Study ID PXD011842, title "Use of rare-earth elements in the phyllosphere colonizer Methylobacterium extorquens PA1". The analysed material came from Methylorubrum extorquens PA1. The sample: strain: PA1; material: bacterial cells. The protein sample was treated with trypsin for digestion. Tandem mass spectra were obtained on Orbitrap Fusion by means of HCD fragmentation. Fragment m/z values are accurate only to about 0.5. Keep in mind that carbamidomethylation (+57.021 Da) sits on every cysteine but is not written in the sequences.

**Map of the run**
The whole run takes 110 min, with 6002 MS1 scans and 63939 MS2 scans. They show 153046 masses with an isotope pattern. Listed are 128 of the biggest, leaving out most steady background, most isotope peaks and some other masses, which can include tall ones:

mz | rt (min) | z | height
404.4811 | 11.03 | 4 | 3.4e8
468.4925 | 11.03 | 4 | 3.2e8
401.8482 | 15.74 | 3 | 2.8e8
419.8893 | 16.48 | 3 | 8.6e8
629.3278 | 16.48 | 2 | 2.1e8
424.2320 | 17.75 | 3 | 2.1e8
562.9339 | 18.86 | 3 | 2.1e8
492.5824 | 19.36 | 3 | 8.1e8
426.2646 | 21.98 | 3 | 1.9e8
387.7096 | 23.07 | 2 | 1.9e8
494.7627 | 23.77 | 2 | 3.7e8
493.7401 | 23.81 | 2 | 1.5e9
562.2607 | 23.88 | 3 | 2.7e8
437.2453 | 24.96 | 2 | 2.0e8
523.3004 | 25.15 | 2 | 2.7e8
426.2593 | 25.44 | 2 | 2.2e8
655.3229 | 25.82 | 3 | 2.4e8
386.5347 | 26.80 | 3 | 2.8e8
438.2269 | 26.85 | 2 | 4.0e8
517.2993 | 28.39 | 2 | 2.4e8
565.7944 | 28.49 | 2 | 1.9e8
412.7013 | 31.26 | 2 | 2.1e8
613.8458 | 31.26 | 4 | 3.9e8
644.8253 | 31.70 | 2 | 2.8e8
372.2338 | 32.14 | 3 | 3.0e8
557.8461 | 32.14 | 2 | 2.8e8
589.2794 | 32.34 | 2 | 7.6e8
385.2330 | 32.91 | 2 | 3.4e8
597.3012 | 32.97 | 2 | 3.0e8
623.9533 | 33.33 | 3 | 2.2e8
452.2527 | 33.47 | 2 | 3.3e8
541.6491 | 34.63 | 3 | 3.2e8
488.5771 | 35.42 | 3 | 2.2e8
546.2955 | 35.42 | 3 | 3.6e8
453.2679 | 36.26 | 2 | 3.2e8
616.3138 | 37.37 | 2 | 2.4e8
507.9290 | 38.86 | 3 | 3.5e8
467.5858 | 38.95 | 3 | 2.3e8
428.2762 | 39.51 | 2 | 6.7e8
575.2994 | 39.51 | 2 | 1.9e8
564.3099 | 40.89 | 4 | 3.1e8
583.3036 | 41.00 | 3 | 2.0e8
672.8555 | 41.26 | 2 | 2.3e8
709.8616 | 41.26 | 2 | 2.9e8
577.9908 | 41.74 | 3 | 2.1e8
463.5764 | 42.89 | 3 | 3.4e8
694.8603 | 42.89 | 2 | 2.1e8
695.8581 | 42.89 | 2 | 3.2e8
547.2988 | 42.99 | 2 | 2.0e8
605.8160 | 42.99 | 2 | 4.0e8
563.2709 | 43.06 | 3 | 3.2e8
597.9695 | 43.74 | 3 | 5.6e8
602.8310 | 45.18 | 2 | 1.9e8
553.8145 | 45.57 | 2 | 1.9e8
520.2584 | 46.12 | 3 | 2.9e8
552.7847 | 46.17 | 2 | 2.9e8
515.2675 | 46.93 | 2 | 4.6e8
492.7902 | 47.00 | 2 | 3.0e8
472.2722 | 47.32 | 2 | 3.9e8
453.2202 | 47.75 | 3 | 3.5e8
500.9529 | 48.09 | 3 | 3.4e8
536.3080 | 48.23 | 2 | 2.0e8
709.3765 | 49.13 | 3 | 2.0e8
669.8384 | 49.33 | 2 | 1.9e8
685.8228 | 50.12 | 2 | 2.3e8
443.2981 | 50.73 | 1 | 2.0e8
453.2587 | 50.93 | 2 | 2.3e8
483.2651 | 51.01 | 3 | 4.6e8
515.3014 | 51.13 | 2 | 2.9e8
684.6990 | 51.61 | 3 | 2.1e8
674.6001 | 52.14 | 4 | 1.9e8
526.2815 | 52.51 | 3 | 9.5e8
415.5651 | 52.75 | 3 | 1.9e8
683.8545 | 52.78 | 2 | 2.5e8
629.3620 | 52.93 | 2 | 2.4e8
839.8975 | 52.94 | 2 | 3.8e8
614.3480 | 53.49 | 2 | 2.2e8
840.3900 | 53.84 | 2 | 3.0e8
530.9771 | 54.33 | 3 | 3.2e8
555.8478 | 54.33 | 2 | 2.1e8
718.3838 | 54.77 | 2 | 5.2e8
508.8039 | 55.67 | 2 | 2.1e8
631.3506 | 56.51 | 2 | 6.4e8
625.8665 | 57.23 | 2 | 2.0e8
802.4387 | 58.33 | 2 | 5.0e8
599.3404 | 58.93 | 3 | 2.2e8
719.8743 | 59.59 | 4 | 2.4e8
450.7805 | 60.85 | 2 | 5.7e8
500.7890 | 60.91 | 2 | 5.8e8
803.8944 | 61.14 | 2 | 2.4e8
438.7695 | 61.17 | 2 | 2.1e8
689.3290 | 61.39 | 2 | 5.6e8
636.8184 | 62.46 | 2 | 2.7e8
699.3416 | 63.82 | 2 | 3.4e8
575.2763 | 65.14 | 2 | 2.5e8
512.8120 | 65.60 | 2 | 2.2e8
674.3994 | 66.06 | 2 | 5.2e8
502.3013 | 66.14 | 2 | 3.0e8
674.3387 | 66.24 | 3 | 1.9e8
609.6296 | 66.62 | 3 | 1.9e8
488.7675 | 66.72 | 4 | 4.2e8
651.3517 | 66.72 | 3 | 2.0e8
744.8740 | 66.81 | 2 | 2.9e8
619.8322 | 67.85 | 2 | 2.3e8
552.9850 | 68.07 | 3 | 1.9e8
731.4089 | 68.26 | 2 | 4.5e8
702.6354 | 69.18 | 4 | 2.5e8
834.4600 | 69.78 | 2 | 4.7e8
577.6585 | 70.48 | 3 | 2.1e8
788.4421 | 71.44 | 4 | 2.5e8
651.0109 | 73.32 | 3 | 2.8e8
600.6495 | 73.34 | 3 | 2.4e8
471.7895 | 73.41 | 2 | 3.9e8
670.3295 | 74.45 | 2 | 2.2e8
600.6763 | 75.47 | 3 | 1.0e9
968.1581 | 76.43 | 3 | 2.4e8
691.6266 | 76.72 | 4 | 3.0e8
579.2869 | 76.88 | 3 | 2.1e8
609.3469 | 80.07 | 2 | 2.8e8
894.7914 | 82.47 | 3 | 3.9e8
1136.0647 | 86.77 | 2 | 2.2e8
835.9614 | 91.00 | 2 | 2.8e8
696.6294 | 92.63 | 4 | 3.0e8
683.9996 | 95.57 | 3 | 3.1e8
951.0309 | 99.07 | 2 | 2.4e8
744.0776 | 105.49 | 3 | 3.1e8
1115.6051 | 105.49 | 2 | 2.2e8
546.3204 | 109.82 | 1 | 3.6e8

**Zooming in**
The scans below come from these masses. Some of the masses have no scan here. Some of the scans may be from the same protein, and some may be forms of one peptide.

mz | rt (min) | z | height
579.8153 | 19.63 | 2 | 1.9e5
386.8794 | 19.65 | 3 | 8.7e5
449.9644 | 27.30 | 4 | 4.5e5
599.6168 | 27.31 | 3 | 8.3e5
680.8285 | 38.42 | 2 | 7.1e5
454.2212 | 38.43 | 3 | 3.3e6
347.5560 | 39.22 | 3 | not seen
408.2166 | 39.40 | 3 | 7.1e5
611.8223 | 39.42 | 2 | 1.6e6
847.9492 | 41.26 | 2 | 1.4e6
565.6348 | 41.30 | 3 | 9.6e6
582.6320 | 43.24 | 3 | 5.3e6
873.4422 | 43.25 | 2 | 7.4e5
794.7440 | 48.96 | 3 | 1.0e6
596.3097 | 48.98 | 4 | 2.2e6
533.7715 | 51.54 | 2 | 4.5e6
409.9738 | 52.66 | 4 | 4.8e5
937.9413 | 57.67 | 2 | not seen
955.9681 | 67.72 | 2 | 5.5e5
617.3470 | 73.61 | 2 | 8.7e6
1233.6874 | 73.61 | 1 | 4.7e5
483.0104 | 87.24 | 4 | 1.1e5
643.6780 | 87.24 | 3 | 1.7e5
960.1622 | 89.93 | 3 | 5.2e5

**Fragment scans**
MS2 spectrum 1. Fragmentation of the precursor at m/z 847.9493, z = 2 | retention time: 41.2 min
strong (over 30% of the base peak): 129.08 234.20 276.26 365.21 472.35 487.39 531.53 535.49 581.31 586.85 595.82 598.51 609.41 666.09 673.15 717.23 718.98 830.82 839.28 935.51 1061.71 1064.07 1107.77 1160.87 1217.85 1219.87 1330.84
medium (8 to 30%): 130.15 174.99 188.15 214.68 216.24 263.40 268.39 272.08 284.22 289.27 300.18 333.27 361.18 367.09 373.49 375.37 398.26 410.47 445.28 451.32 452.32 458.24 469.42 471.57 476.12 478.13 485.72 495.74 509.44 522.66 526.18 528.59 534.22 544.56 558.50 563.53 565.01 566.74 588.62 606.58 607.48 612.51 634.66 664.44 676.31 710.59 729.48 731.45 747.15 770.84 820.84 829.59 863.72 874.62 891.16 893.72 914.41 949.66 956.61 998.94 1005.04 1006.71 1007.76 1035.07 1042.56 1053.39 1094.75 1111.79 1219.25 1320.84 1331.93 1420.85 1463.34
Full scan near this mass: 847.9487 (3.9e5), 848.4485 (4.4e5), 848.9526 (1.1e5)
Best hit: YVGRPASASTAVGLMSK [0.99]
Fragment ions:
| m/z | ion |
|---|---|
| 234.20 | y2 |
| 365.21 | y3 |
| 535.49 | y5 |
| 634.66 | y6 |
| 893.72 | y9 |
| 1219.87 | y13 |
| 717.23 | y15^2 |
| 263.40 | b2 |
| 731.45 | b7 |
| 1061.71 | b11 |
| 531.53 | b11^2 |
| 1160.87 | b12 |
| 1217.85 | b13 |
| 1330.84 | b14 |
| 666.09 | b14^2 |
| 216.24 | y2-H2O |
| 839.28 | p-H2O^2 |
| 1331.93 | b14+i |

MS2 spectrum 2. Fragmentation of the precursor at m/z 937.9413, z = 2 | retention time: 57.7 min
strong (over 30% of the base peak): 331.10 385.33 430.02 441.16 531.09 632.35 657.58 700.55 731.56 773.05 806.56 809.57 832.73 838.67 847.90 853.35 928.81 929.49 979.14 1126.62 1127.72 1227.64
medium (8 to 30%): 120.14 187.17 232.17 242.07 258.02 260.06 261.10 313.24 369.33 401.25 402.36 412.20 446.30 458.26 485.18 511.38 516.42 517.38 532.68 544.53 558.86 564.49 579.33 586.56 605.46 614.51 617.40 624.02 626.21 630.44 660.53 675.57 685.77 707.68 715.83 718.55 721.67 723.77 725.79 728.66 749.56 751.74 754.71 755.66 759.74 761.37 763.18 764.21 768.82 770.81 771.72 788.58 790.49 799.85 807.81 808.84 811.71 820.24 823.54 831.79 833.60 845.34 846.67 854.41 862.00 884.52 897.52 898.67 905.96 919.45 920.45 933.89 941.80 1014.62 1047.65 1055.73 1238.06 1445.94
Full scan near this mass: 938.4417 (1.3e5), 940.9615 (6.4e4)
Best hit: SGDAVSMTPEGDIVFHGR [0.99]
Fragment ions:
| m/z | ion |
|---|---|
| 369.33 | y3 |
| 516.42 | y4 |
| 728.66 | y6 |
| 1126.62 | y10 |
| 1227.64 | y11 |
| 614.51 | y11^2 |
| 773.05 | y14^2 |
| 260.06 | b3 |
| 331.10 | b4 |
| 430.02 | b5 |
| 517.38 | b6 |
| 242.07 | b3-H2O |
| 313.24 | b4-H2O |
| 412.20 | b5-H2O |
| 232.17 | y2 or a3 |
| 928.81 | p-H2O^2 |
| 120.14 | immonium F |
| 1127.72 | y10+i |

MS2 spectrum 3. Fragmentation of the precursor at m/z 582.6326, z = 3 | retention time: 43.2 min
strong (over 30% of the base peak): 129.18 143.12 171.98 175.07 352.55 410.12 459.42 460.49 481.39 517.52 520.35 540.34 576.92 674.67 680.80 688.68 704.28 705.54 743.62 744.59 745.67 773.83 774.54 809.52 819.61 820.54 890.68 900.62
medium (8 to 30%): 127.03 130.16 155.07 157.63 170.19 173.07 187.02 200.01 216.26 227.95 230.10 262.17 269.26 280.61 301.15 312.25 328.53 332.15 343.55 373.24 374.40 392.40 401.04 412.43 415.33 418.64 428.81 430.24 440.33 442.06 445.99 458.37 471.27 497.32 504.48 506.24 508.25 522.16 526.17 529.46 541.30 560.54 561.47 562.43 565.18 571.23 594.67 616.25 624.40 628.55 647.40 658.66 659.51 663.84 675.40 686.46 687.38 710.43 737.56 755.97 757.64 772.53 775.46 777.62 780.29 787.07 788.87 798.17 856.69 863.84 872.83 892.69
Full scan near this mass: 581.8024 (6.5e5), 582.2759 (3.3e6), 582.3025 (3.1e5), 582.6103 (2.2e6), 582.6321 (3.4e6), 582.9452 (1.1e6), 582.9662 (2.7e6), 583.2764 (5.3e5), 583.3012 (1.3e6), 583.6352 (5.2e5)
Best hit: AVSKIEDIADGSTFHR [0.99]
Fragment ions:
| m/z | ion |
|---|---|
| 175.07 | y1 |
| 312.25 | y2 |
| 459.42 | y3 |
| 560.54 | y4 |
| 647.40 | y5 |
| 704.28 | y6 |
| 819.61 | y7 |
| 890.68 | y8 |
| 445.99 | y8^2 |
| 624.40 | y11^2 |
| 680.80 | y12^2 |
| 788.87 | y14^2 |
| 628.55 | b6 |
| 743.62 | b7 |
| 856.69 | b8 |
| 522.16 | b10^2 |
| 576.92 | p-H2O^3 |
| 744.59 | b7+i |
| 820.54 | y7+i |

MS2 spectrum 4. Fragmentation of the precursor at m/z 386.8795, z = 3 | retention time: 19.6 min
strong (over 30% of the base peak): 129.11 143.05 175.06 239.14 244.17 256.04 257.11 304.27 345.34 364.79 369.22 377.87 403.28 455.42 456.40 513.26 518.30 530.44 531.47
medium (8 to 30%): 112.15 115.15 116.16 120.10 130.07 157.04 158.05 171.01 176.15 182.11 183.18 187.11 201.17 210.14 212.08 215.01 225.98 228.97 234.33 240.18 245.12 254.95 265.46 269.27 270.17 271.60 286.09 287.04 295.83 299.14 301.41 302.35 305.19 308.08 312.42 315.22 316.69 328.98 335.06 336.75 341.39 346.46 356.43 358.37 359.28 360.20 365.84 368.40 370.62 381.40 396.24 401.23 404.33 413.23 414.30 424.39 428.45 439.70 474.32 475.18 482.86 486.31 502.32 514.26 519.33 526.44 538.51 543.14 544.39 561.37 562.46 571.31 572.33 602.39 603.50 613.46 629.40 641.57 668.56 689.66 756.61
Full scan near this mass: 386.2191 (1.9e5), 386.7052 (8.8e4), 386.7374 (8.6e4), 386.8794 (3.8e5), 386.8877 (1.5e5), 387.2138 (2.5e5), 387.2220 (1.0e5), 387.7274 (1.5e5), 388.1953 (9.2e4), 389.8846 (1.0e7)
Best hit: VRLSGQDVER [0.99]
Fragment ions:
| m/z | ion |
|---|---|
| 175.06 | y1 |
| 304.27 | y2 |
| 403.28 | y3 |
| 518.30 | y4 |
| 530.44 | y9^2 |
| 256.04 | b2 |
| 369.22 | b3 |
| 456.40 | b4 |
| 513.26 | b5 |
| 428.45 | b8^2 |
| 519.33 | y4+i |

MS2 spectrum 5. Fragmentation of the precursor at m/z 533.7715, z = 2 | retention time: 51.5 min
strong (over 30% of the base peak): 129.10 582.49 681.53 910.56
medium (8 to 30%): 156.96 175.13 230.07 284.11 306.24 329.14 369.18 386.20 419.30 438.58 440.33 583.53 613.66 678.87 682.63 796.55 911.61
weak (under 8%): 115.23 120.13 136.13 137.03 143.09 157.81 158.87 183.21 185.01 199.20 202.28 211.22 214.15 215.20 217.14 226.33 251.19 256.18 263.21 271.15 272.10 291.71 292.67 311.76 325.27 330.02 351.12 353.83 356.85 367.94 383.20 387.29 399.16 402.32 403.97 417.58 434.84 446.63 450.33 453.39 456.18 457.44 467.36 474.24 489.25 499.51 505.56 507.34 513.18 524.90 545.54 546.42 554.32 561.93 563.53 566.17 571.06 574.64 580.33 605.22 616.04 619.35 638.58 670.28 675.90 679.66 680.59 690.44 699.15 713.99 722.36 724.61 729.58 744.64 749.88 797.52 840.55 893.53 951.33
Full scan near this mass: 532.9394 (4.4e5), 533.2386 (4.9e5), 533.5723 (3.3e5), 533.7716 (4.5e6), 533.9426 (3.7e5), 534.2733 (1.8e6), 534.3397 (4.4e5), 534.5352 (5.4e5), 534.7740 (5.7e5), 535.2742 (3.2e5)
Best hit: GVNDVYLMR [0.99]
Fragment ions:
| m/z | ion |
|---|---|
| 175.13 | y1 |
| 306.24 | y2 |
| 419.30 | y3 |
| 582.49 | y4 |
| 681.53 | y5 |
| 796.55 | y6 |
| 910.56 | y7 |
| 156.96 | b2 |
| 271.15 | b3 |
| 386.20 | b4 |
| 369.18 | b4-NH3 |
| 467.36 | b5-H2O |
| 129.10 | a2 |
| 136.13 | immonium Y |
| 387.29 | b4+i |
| 583.53 | y4+i |
| 682.63 | y5+i |
| 797.52 | y6+i |
| 911.61 | y7+i |

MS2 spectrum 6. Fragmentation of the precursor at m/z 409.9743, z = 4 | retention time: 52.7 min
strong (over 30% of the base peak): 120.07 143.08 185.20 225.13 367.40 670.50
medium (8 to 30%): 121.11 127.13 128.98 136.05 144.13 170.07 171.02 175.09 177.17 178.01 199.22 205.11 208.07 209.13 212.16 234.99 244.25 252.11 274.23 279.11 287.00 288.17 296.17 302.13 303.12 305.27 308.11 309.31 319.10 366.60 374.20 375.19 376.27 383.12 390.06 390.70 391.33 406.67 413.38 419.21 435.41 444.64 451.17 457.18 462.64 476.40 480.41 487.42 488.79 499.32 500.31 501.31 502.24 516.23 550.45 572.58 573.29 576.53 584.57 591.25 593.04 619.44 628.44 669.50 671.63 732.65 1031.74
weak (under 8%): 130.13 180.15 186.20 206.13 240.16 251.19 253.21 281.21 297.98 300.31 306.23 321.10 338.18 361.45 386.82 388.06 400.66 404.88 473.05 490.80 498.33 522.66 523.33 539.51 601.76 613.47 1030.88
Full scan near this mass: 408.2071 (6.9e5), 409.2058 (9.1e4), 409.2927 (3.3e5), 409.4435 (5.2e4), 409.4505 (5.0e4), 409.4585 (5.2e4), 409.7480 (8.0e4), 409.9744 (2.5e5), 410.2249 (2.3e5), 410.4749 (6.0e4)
Best hit: GIVISHANICHFLR [0.99]
Fragment ions:
| m/z | ion |
|---|---|
| 175.09 | y1 |
| 435.41 | y3 |
| 480.41 | y7^2 |
| 584.57 | y9^2 |
| 171.02 | b2 |
| 383.12 | b4 |
| 601.76 | b11^2 |
| 252.11 | b3-H2O |
| 143.08 | a2 |
| 120.07 | immonium F |

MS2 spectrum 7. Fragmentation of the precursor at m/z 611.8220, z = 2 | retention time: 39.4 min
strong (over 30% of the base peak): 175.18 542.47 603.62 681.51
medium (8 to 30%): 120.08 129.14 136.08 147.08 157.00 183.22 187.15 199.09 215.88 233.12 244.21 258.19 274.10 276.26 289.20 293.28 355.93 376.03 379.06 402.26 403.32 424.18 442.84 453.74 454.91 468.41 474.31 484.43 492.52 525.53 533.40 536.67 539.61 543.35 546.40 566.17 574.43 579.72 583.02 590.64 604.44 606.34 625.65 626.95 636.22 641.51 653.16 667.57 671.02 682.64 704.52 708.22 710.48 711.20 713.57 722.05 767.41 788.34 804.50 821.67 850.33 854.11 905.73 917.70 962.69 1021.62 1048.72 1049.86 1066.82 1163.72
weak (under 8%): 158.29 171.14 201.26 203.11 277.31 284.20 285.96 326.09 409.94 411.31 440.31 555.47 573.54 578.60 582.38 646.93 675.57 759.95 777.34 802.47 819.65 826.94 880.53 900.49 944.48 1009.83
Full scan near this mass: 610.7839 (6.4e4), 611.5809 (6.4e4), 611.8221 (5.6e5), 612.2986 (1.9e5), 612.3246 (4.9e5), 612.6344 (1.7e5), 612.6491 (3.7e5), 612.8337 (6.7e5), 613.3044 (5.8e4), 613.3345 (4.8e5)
Relative to scan 5, this peptide measures about 156.10 Da heavier. Shared peaks include that scan's y1, y4 and y5. Moved by the same mass: scan 5's b4 to 542.47 (b5 here), y7 to 1066.82 (y9 here).
Best hit: RGVNDVYLMR [0.99]
Fragment ions:
| m/z | ion |
|---|---|
| 175.18 | y1 |
| 582.38 | y4 |
| 681.51 | y5 |
| 1066.82 | y9 |
| 542.47 | b5 |
| 641.51 | b6 |
| 804.50 | b7 |
| 917.70 | b8 |
| 1048.72 | b9 |
| 158.29 | y1-NH3 |
| 543.35 | b5+i |
| 682.64 | y5+i |
| 1049.86 | b9+i |

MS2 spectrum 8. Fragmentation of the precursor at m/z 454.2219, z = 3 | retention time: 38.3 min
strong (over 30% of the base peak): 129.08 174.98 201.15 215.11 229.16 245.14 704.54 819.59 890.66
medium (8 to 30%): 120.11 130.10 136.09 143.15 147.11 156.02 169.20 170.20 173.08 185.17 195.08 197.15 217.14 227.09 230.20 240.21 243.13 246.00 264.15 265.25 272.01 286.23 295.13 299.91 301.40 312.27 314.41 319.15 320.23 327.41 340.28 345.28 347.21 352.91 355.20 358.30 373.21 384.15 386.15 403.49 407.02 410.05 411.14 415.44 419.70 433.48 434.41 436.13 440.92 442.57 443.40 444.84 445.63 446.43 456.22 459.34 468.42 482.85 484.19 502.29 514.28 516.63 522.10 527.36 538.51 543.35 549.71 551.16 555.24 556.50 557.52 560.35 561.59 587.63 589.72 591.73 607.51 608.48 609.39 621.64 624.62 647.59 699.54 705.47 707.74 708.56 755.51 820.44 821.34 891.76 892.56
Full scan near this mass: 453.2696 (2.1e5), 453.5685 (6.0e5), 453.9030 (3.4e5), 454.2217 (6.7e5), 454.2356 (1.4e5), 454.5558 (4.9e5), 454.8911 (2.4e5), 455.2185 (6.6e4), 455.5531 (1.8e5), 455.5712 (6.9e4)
Against scan 3, the neutral mass is about 385.23 Da lighter. Shared peaks include scan 3's y2, y3, y4, y5, y6, y7, y8 and y11^2. Shifted by that mass: scan 3's b6 to 243.13 (b2 here), b7 to 358.30 (b3 here).
Best hit: IEDIADGSTFHR [0.99]
Fragment ions:
| m/z | ion |
|---|---|
| 174.98 | y1 |
| 312.27 | y2 |
| 459.34 | y3 |
| 560.35 | y4 |
| 647.59 | y5 |
| 704.54 | y6 |
| 352.91 | y6^2 |
| 819.59 | y7 |
| 890.66 | y8 |
| 624.62 | y11^2 |
| 243.13 | b2 |
| 358.30 | b3 |
| 215.11 | a2 |
| 120.11 | immonium F |
| 705.47 | y6+i |
| 820.44 | y7+i |
| 891.76 | y8+i |

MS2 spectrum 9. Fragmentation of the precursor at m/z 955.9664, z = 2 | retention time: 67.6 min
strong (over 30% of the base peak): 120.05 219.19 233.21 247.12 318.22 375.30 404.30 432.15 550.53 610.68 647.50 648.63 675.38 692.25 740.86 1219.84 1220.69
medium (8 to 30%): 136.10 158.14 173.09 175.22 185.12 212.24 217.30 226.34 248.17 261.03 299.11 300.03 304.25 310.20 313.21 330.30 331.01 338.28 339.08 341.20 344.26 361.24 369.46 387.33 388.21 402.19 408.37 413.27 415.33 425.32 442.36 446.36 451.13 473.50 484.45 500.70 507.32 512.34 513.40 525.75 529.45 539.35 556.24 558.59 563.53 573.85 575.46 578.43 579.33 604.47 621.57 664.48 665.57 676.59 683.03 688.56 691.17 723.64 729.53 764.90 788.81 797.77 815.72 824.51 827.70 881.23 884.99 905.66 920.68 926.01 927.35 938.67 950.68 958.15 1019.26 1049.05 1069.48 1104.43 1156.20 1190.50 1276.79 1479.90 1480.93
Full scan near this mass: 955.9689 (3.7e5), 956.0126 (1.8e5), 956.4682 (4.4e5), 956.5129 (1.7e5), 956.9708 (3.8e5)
Best hit: FVANPYPSDGTDPVLYR [0.99]
Fragment ions:
| m/z | ion |
|---|---|
| 175.22 | y1 |
| 338.28 | y2 |
| 550.53 | y4 |
| 647.50 | y5 |
| 920.68 | y8 |
| 1219.84 | y11 |
| 610.68 | y11^2 |
| 1479.90 | y13 |
| 740.86 | y13^2 |
| 797.77 | y14^2 |
| 247.12 | b2 |
| 318.22 | b3 |
| 432.15 | b4 |
| 529.45 | b5 |
| 158.14 | y1-NH3 |
| 415.33 | b4-NH3 |
| 512.34 | b5-NH3 |
| 675.38 | b6-NH3 |
| 219.19 | a2 |
| 404.30 | a4 |
| 664.48 | a6 |
| 692.25 | b6 or y12^2 |
| 136.10 | immonium Y |
| 513.40 | b5-NH3+i |
| 648.63 | y5+i |
| 1220.69 | y11+i |
| 1480.93 | y13+i |

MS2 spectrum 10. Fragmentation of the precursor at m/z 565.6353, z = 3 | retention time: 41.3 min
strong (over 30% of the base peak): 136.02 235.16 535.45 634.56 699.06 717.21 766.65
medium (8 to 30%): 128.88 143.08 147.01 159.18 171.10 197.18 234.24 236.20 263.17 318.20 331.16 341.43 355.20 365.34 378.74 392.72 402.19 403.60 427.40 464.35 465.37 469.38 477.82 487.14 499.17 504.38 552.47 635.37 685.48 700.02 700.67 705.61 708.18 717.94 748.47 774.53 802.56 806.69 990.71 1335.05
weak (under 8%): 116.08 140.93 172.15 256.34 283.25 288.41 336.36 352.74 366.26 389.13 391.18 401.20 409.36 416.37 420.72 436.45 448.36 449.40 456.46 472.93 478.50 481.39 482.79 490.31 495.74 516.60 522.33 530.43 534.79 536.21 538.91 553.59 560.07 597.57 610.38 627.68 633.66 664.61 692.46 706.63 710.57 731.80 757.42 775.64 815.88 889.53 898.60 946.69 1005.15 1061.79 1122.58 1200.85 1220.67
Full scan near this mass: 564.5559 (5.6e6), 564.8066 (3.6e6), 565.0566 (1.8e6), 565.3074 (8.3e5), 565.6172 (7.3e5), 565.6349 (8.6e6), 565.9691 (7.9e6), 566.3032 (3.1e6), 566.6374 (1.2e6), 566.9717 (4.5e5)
Same neutral mass as scan 1, at another charge and at about the same time. Recurring here: scan 1's b2, b11, y2, y3, y5, y6 and y15^2.
Best hit: YVGRPASASTAVGLMSK [0.99]
Fragment ions:
| m/z | ion |
|---|---|
| 234.24 | y2 |
| 365.34 | y3 |
| 535.45 | y5 |
| 634.56 | y6 |
| 705.61 | y7 |
| 806.69 | y8 |
| 482.79 | y10^2 |
| 610.38 | y13^2 |
| 717.21 | y15^2 |
| 766.65 | y16^2 |
| 263.17 | b2 |
| 802.56 | b8 |
| 402.19 | b8^2 |
| 889.53 | b9 |
| 990.71 | b10 |
| 1061.79 | b11 |
| 708.18 | y15-H2O^2 |
| 235.16 | a2 |
| 448.36 | a4 |
| 136.02 | immonium Y |
| 635.37 | y6+i |
| 706.63 | y7+i |

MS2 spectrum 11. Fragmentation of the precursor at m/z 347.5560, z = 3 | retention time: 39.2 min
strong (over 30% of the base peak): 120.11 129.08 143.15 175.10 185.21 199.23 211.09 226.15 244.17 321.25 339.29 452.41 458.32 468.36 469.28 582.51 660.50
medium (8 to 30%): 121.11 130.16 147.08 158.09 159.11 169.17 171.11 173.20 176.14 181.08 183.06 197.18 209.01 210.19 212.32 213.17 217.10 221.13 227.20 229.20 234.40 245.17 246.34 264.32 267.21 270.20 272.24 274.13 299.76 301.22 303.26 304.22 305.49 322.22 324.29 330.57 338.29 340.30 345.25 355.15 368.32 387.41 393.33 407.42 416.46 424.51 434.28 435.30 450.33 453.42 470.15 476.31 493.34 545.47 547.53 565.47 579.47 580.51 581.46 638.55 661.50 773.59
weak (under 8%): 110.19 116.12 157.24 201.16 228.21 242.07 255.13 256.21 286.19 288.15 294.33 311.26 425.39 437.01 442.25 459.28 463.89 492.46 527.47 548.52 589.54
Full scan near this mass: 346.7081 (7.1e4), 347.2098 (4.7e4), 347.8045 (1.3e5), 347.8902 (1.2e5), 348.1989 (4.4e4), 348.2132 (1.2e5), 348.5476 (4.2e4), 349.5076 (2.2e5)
Best hit: KPLILMTPK [0.99]
Fragment ions:
| m/z | ion |
|---|---|
| 147.08 | y1 |
| 244.17 | y2 |
| 345.25 | y3 |
| 476.31 | y4 |
| 226.15 | b2 |
| 339.29 | b3 |
| 452.41 | b4 |
| 565.47 | b5 |
| 129.08 | y1-H2O |
| 286.19 | y5-H2O^2 |
| 321.25 | b3-H2O |
| 311.26 | a3 |
| 453.42 | b4+i |

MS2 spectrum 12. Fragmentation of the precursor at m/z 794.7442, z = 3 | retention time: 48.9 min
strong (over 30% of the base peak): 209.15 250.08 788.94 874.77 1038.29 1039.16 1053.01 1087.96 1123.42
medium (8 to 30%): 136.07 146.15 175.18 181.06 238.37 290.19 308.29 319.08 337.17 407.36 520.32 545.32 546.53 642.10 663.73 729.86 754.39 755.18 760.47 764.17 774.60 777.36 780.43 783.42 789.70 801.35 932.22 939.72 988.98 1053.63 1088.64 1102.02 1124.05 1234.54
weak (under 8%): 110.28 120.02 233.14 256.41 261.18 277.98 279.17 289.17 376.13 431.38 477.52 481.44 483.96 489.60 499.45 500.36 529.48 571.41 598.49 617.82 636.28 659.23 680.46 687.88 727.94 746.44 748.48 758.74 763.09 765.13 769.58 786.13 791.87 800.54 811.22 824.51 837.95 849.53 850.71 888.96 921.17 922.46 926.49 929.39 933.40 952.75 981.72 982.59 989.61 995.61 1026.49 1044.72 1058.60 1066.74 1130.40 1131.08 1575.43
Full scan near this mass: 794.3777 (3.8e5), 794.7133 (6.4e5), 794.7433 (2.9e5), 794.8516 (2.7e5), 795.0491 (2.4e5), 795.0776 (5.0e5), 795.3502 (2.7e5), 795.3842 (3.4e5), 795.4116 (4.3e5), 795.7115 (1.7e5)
Best hit: HAVVIDQENEQRYTPLNSLR [0.90]
Fragment ions:
| m/z | ion |
|---|---|
| 175.18 | y1 |
| 800.54 | y7 |
| 874.77 | y14^2 |
| 932.22 | y15^2 |
| 988.98 | y16^2 |
| 1038.29 | y17^2 |
| 1087.96 | y18^2 |
| 1123.42 | y19^2 |
| 209.15 | b2 |
| 308.29 | b3 |
| 407.36 | b4 |
| 520.32 | b5 |
| 791.87 | b13^2 |
| 801.35 | y13-H2O^2 |
| 290.19 | b3-H2O |
| 181.06 | a2 |
| 788.94 | p-H2O^3 |
| 136.07 | immonium Y |

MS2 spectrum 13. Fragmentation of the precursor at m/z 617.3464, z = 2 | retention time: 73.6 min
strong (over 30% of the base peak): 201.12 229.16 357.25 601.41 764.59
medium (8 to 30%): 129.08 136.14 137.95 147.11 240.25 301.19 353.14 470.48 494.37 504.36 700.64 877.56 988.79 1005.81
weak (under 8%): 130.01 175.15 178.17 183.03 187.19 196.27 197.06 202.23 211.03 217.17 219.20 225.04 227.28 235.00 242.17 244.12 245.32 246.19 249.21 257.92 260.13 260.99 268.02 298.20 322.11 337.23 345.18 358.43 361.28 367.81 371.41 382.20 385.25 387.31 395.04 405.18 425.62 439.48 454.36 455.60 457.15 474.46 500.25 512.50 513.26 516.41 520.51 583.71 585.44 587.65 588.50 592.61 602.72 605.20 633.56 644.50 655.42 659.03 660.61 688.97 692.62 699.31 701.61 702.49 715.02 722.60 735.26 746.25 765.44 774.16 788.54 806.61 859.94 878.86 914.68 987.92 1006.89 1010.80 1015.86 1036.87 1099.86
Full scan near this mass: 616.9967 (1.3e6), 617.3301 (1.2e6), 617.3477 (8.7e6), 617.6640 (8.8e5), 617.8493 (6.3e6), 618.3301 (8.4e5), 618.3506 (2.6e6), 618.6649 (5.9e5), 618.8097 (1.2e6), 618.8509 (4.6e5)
Best hit: VEQLYPFPLK [0.99]
Fragment ions:
| m/z | ion |
|---|---|
| 147.11 | y1 |
| 504.36 | y4 |
| 601.41 | y5 |
| 301.19 | y5^2 |
| 764.59 | y6 |
| 877.56 | y7 |
| 1005.81 | y8 |
| 229.16 | b2 |
| 470.48 | b4 |
| 129.08 | y1-H2O |
| 201.12 | a2 |
| 357.25 | y3 or b3 |
| 136.14 | immonium Y |
| 765.44 | y6+i |
| 1006.89 | y8+i |

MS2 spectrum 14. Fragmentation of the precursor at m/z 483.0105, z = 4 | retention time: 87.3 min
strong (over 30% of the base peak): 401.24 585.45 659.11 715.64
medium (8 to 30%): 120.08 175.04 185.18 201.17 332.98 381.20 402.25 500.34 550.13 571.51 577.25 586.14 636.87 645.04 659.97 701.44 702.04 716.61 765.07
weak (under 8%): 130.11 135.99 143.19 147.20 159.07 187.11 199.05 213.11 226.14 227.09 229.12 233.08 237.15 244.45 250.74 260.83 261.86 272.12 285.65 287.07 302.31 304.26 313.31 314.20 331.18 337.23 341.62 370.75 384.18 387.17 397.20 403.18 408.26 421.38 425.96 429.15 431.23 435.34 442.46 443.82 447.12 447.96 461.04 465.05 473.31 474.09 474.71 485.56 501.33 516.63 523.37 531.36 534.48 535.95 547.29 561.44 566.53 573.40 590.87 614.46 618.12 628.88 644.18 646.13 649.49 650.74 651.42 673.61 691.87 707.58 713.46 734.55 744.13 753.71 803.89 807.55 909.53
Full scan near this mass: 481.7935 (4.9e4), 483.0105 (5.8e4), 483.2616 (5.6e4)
Best hit: RDDEVDRLVAFLVPER [0.99]
Fragment ions:
| m/z | ion |
|---|---|
| 175.04 | y1 |
| 304.26 | y2 |
| 401.24 | y3 |
| 201.17 | y3^2 |
| 500.34 | y4 |
| 272.12 | b2 |
| 387.17 | b3 |
| 550.13 | b9^2 |
| 585.45 | b10^2 |
| 659.11 | b11^2 |
| 715.64 | b12^2 |
| 765.07 | b13^2 |
| 120.08 | immonium F |
| 402.25 | y3+i |
| 501.33 | y4+i |

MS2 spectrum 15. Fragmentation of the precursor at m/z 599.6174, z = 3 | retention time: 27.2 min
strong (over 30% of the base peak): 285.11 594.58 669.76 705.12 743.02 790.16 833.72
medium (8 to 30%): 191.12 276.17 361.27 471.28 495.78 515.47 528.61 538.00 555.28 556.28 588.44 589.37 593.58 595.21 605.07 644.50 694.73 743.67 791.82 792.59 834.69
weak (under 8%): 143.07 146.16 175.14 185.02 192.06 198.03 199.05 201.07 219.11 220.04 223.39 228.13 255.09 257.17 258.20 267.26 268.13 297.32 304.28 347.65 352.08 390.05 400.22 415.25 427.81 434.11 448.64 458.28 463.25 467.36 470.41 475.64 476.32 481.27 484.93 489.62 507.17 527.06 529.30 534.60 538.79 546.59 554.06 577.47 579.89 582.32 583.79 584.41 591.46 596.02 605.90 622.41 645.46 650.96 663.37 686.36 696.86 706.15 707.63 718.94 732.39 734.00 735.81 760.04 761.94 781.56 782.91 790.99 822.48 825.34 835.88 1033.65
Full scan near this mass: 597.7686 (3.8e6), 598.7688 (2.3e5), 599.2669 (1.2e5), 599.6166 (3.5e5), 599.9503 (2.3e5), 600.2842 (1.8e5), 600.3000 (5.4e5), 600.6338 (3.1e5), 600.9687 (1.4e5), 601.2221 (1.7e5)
Best hit: MSGLAEVGRHDEGPGER [0.99]
Fragment ions:
| m/z | ion |
|---|---|
| 175.14 | y1 |
| 304.28 | y2 |
| 361.27 | y3 |
| 458.28 | y4 |
| 515.47 | y5 |
| 644.50 | y6 |
| 555.28 | y10^2 |
| 605.07 | y11^2 |
| 669.76 | y12^2 |
| 705.12 | y13^2 |
| 790.16 | y15^2 |
| 833.72 | y16^2 |
| 556.28 | y16^3 |
| 219.11 | b2 |
| 276.17 | b3 |
| 718.94 | b14^2 |
| 191.12 | a2 |
| 645.46 | y6+i |

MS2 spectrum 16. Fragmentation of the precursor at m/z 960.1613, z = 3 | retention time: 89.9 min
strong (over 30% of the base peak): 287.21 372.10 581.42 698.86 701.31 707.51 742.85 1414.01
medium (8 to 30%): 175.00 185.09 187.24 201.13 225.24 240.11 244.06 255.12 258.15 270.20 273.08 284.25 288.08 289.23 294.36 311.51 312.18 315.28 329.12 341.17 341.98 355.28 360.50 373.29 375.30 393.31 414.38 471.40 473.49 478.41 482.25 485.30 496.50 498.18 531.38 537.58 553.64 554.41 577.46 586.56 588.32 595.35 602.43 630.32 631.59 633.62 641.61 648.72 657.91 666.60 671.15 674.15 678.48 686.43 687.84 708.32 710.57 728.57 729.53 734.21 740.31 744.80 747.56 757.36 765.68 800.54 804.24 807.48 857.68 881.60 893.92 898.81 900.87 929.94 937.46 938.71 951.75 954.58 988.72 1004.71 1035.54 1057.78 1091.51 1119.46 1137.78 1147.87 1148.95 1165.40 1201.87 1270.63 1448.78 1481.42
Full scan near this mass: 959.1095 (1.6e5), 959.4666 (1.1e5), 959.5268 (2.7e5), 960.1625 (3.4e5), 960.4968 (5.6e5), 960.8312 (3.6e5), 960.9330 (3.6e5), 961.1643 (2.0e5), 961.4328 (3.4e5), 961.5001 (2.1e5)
Best hit: IAPLTVAVADGEQEAPDNETEAALLAAAK [0.99]
Fragment ions:
| m/z | ion |
|---|---|
| 360.50 | y4 |
| 473.49 | y5 |
| 586.56 | y6 |
| 728.57 | y8 |
| 857.68 | y9 |
| 1201.87 | y12 |
| 1414.01 | y14 |
| 707.51 | y14^2 |
| 742.85 | y15^2 |
| 807.48 | y16^2 |
| 1057.78 | y21^2 |
| 496.50 | b5 |
| 666.60 | b7 |
| 765.68 | b8 |
| 951.75 | b10 |
| 1137.78 | b12 |
| 710.57 | y8-H2O |
| 478.41 | b5-H2O |
| 577.46 | b6-H2O |
| 747.56 | b8-H2O |
| 698.86 | y14-H2O^2 or y14-NH3^2 |
| 954.58 | p-H2O^3 |
| 729.53 | y8+i |

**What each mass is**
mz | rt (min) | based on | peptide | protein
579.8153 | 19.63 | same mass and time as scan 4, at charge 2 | VRLSGQDVER | 2-oxoglutarate dehydrogenase E1 component (A0A1S1P2J4)
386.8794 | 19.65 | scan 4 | VRLSGQDVER | 2-oxoglutarate dehydrogenase E1 component (A0A1S1P2J4)
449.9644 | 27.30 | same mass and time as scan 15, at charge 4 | MSGLAEVGRHDEGPGER | Amino acid adenylation domain-containing protein (A0AAX3WCI5)
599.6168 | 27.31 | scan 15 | MSGLAEVGRHDEGPGER | Amino acid adenylation domain-containing protein (A0AAX3WCI5)
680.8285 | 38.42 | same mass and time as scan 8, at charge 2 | IEDIADGSTFHR | 2-oxoglutarate dehydrogenase E1 component (A0A1S1P2J4)
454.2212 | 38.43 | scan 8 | IEDIADGSTFHR | 2-oxoglutarate dehydrogenase E1 component (A0A1S1P2J4)
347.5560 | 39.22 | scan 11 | KPLILMTPK | 2-oxoglutarate dehydrogenase E1 component (A0A1S1P2J4)
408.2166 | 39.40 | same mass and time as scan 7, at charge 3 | RGVNDVYLMR | 2-oxoglutarate dehydrogenase E1 component (A0A1S1P2J4)
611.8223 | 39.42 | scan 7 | RGVNDVYLMR | 2-oxoglutarate dehydrogenase E1 component (A0A1S1P2J4)
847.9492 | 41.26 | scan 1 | YVGRPASASTAVGLMSK | 2-oxoglutarate dehydrogenase E1 component (A0A1S1P2J4)
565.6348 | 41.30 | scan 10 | YVGRPASASTAVGLMSK | 2-oxoglutarate dehydrogenase E1 component (A0A1S1P2J4)
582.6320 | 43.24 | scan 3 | AVSKIEDIADGSTFHR | 2-oxoglutarate dehydrogenase E1 component (A0A1S1P2J4)
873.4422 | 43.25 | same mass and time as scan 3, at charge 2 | AVSKIEDIADGSTFHR | 2-oxoglutarate dehydrogenase E1 component (A0A1S1P2J4)
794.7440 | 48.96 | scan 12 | HAVVIDQENEQRYTPLNSLR | 2-oxoglutarate dehydrogenase E1 component (A0A1S1P2J4)
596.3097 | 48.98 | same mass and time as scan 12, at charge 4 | HAVVIDQENEQRYTPLNSLR | 2-oxoglutarate dehydrogenase E1 component (A0A1S1P2J4)
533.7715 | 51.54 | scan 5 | GVNDVYLMR | 2-oxoglutarate dehydrogenase E1 component (A0A1S1P2J4)
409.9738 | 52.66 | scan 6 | GIVISHANICHFLR | Amino acid adenylation domain-containing protein (A0AAX3WCI5)
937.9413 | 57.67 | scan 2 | SGDAVSMTPEGDIVFHGR | Amino acid adenylation domain-containing protein (A0AAX3WCI5)
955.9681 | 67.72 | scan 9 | FVANPYPSDGTDPVLYR | Amino acid adenylation domain-containing protein (A0AAX3WCI5)
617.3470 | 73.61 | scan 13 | VEQLYPFPLK | 2-oxoglutarate dehydrogenase E1 component (A0A1S1P2J4)
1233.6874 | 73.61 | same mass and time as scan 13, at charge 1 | VEQLYPFPLK | 2-oxoglutarate dehydrogenase E1 component (A0A1S1P2J4)
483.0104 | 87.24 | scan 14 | RDDEVDRLVAFLVPER | Amino acid adenylation domain-containing protein (A0AAX3WCI5)
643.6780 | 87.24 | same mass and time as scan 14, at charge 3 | RDDEVDRLVAFLVPER | Amino acid adenylation domain-containing protein (A0AAX3WCI5)
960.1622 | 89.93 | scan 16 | IAPLTVAVADGEQEAPDNETEAALLAAAK | Amino acid adenylation domain-containing protein (A0AAX3WCI5)

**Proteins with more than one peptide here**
- Scans 1, 3, 4, 5, 7, 8, 10, 11, 12 and 13: 9 peptides of 2-oxoglutarate dehydrogenase E1 component (BK022_07270, A0A1S1P2J4, Methylorubrum extorquens). These scans cover residues 663-672, 679-698, 823-831, 839-854, 896-915 and 965-981 of its 996 residues.
- Scans 2, 6, 9, 14, 15 and 16: 6 peptides of Amino acid adenylation domain-containing protein (KEC54_22370, A0AAX3WCI5, Methylorubrum extorquens). These scans cover residues 1-17, 204-217, 399-433, 469-484 and 531-559 of its 1360 residues.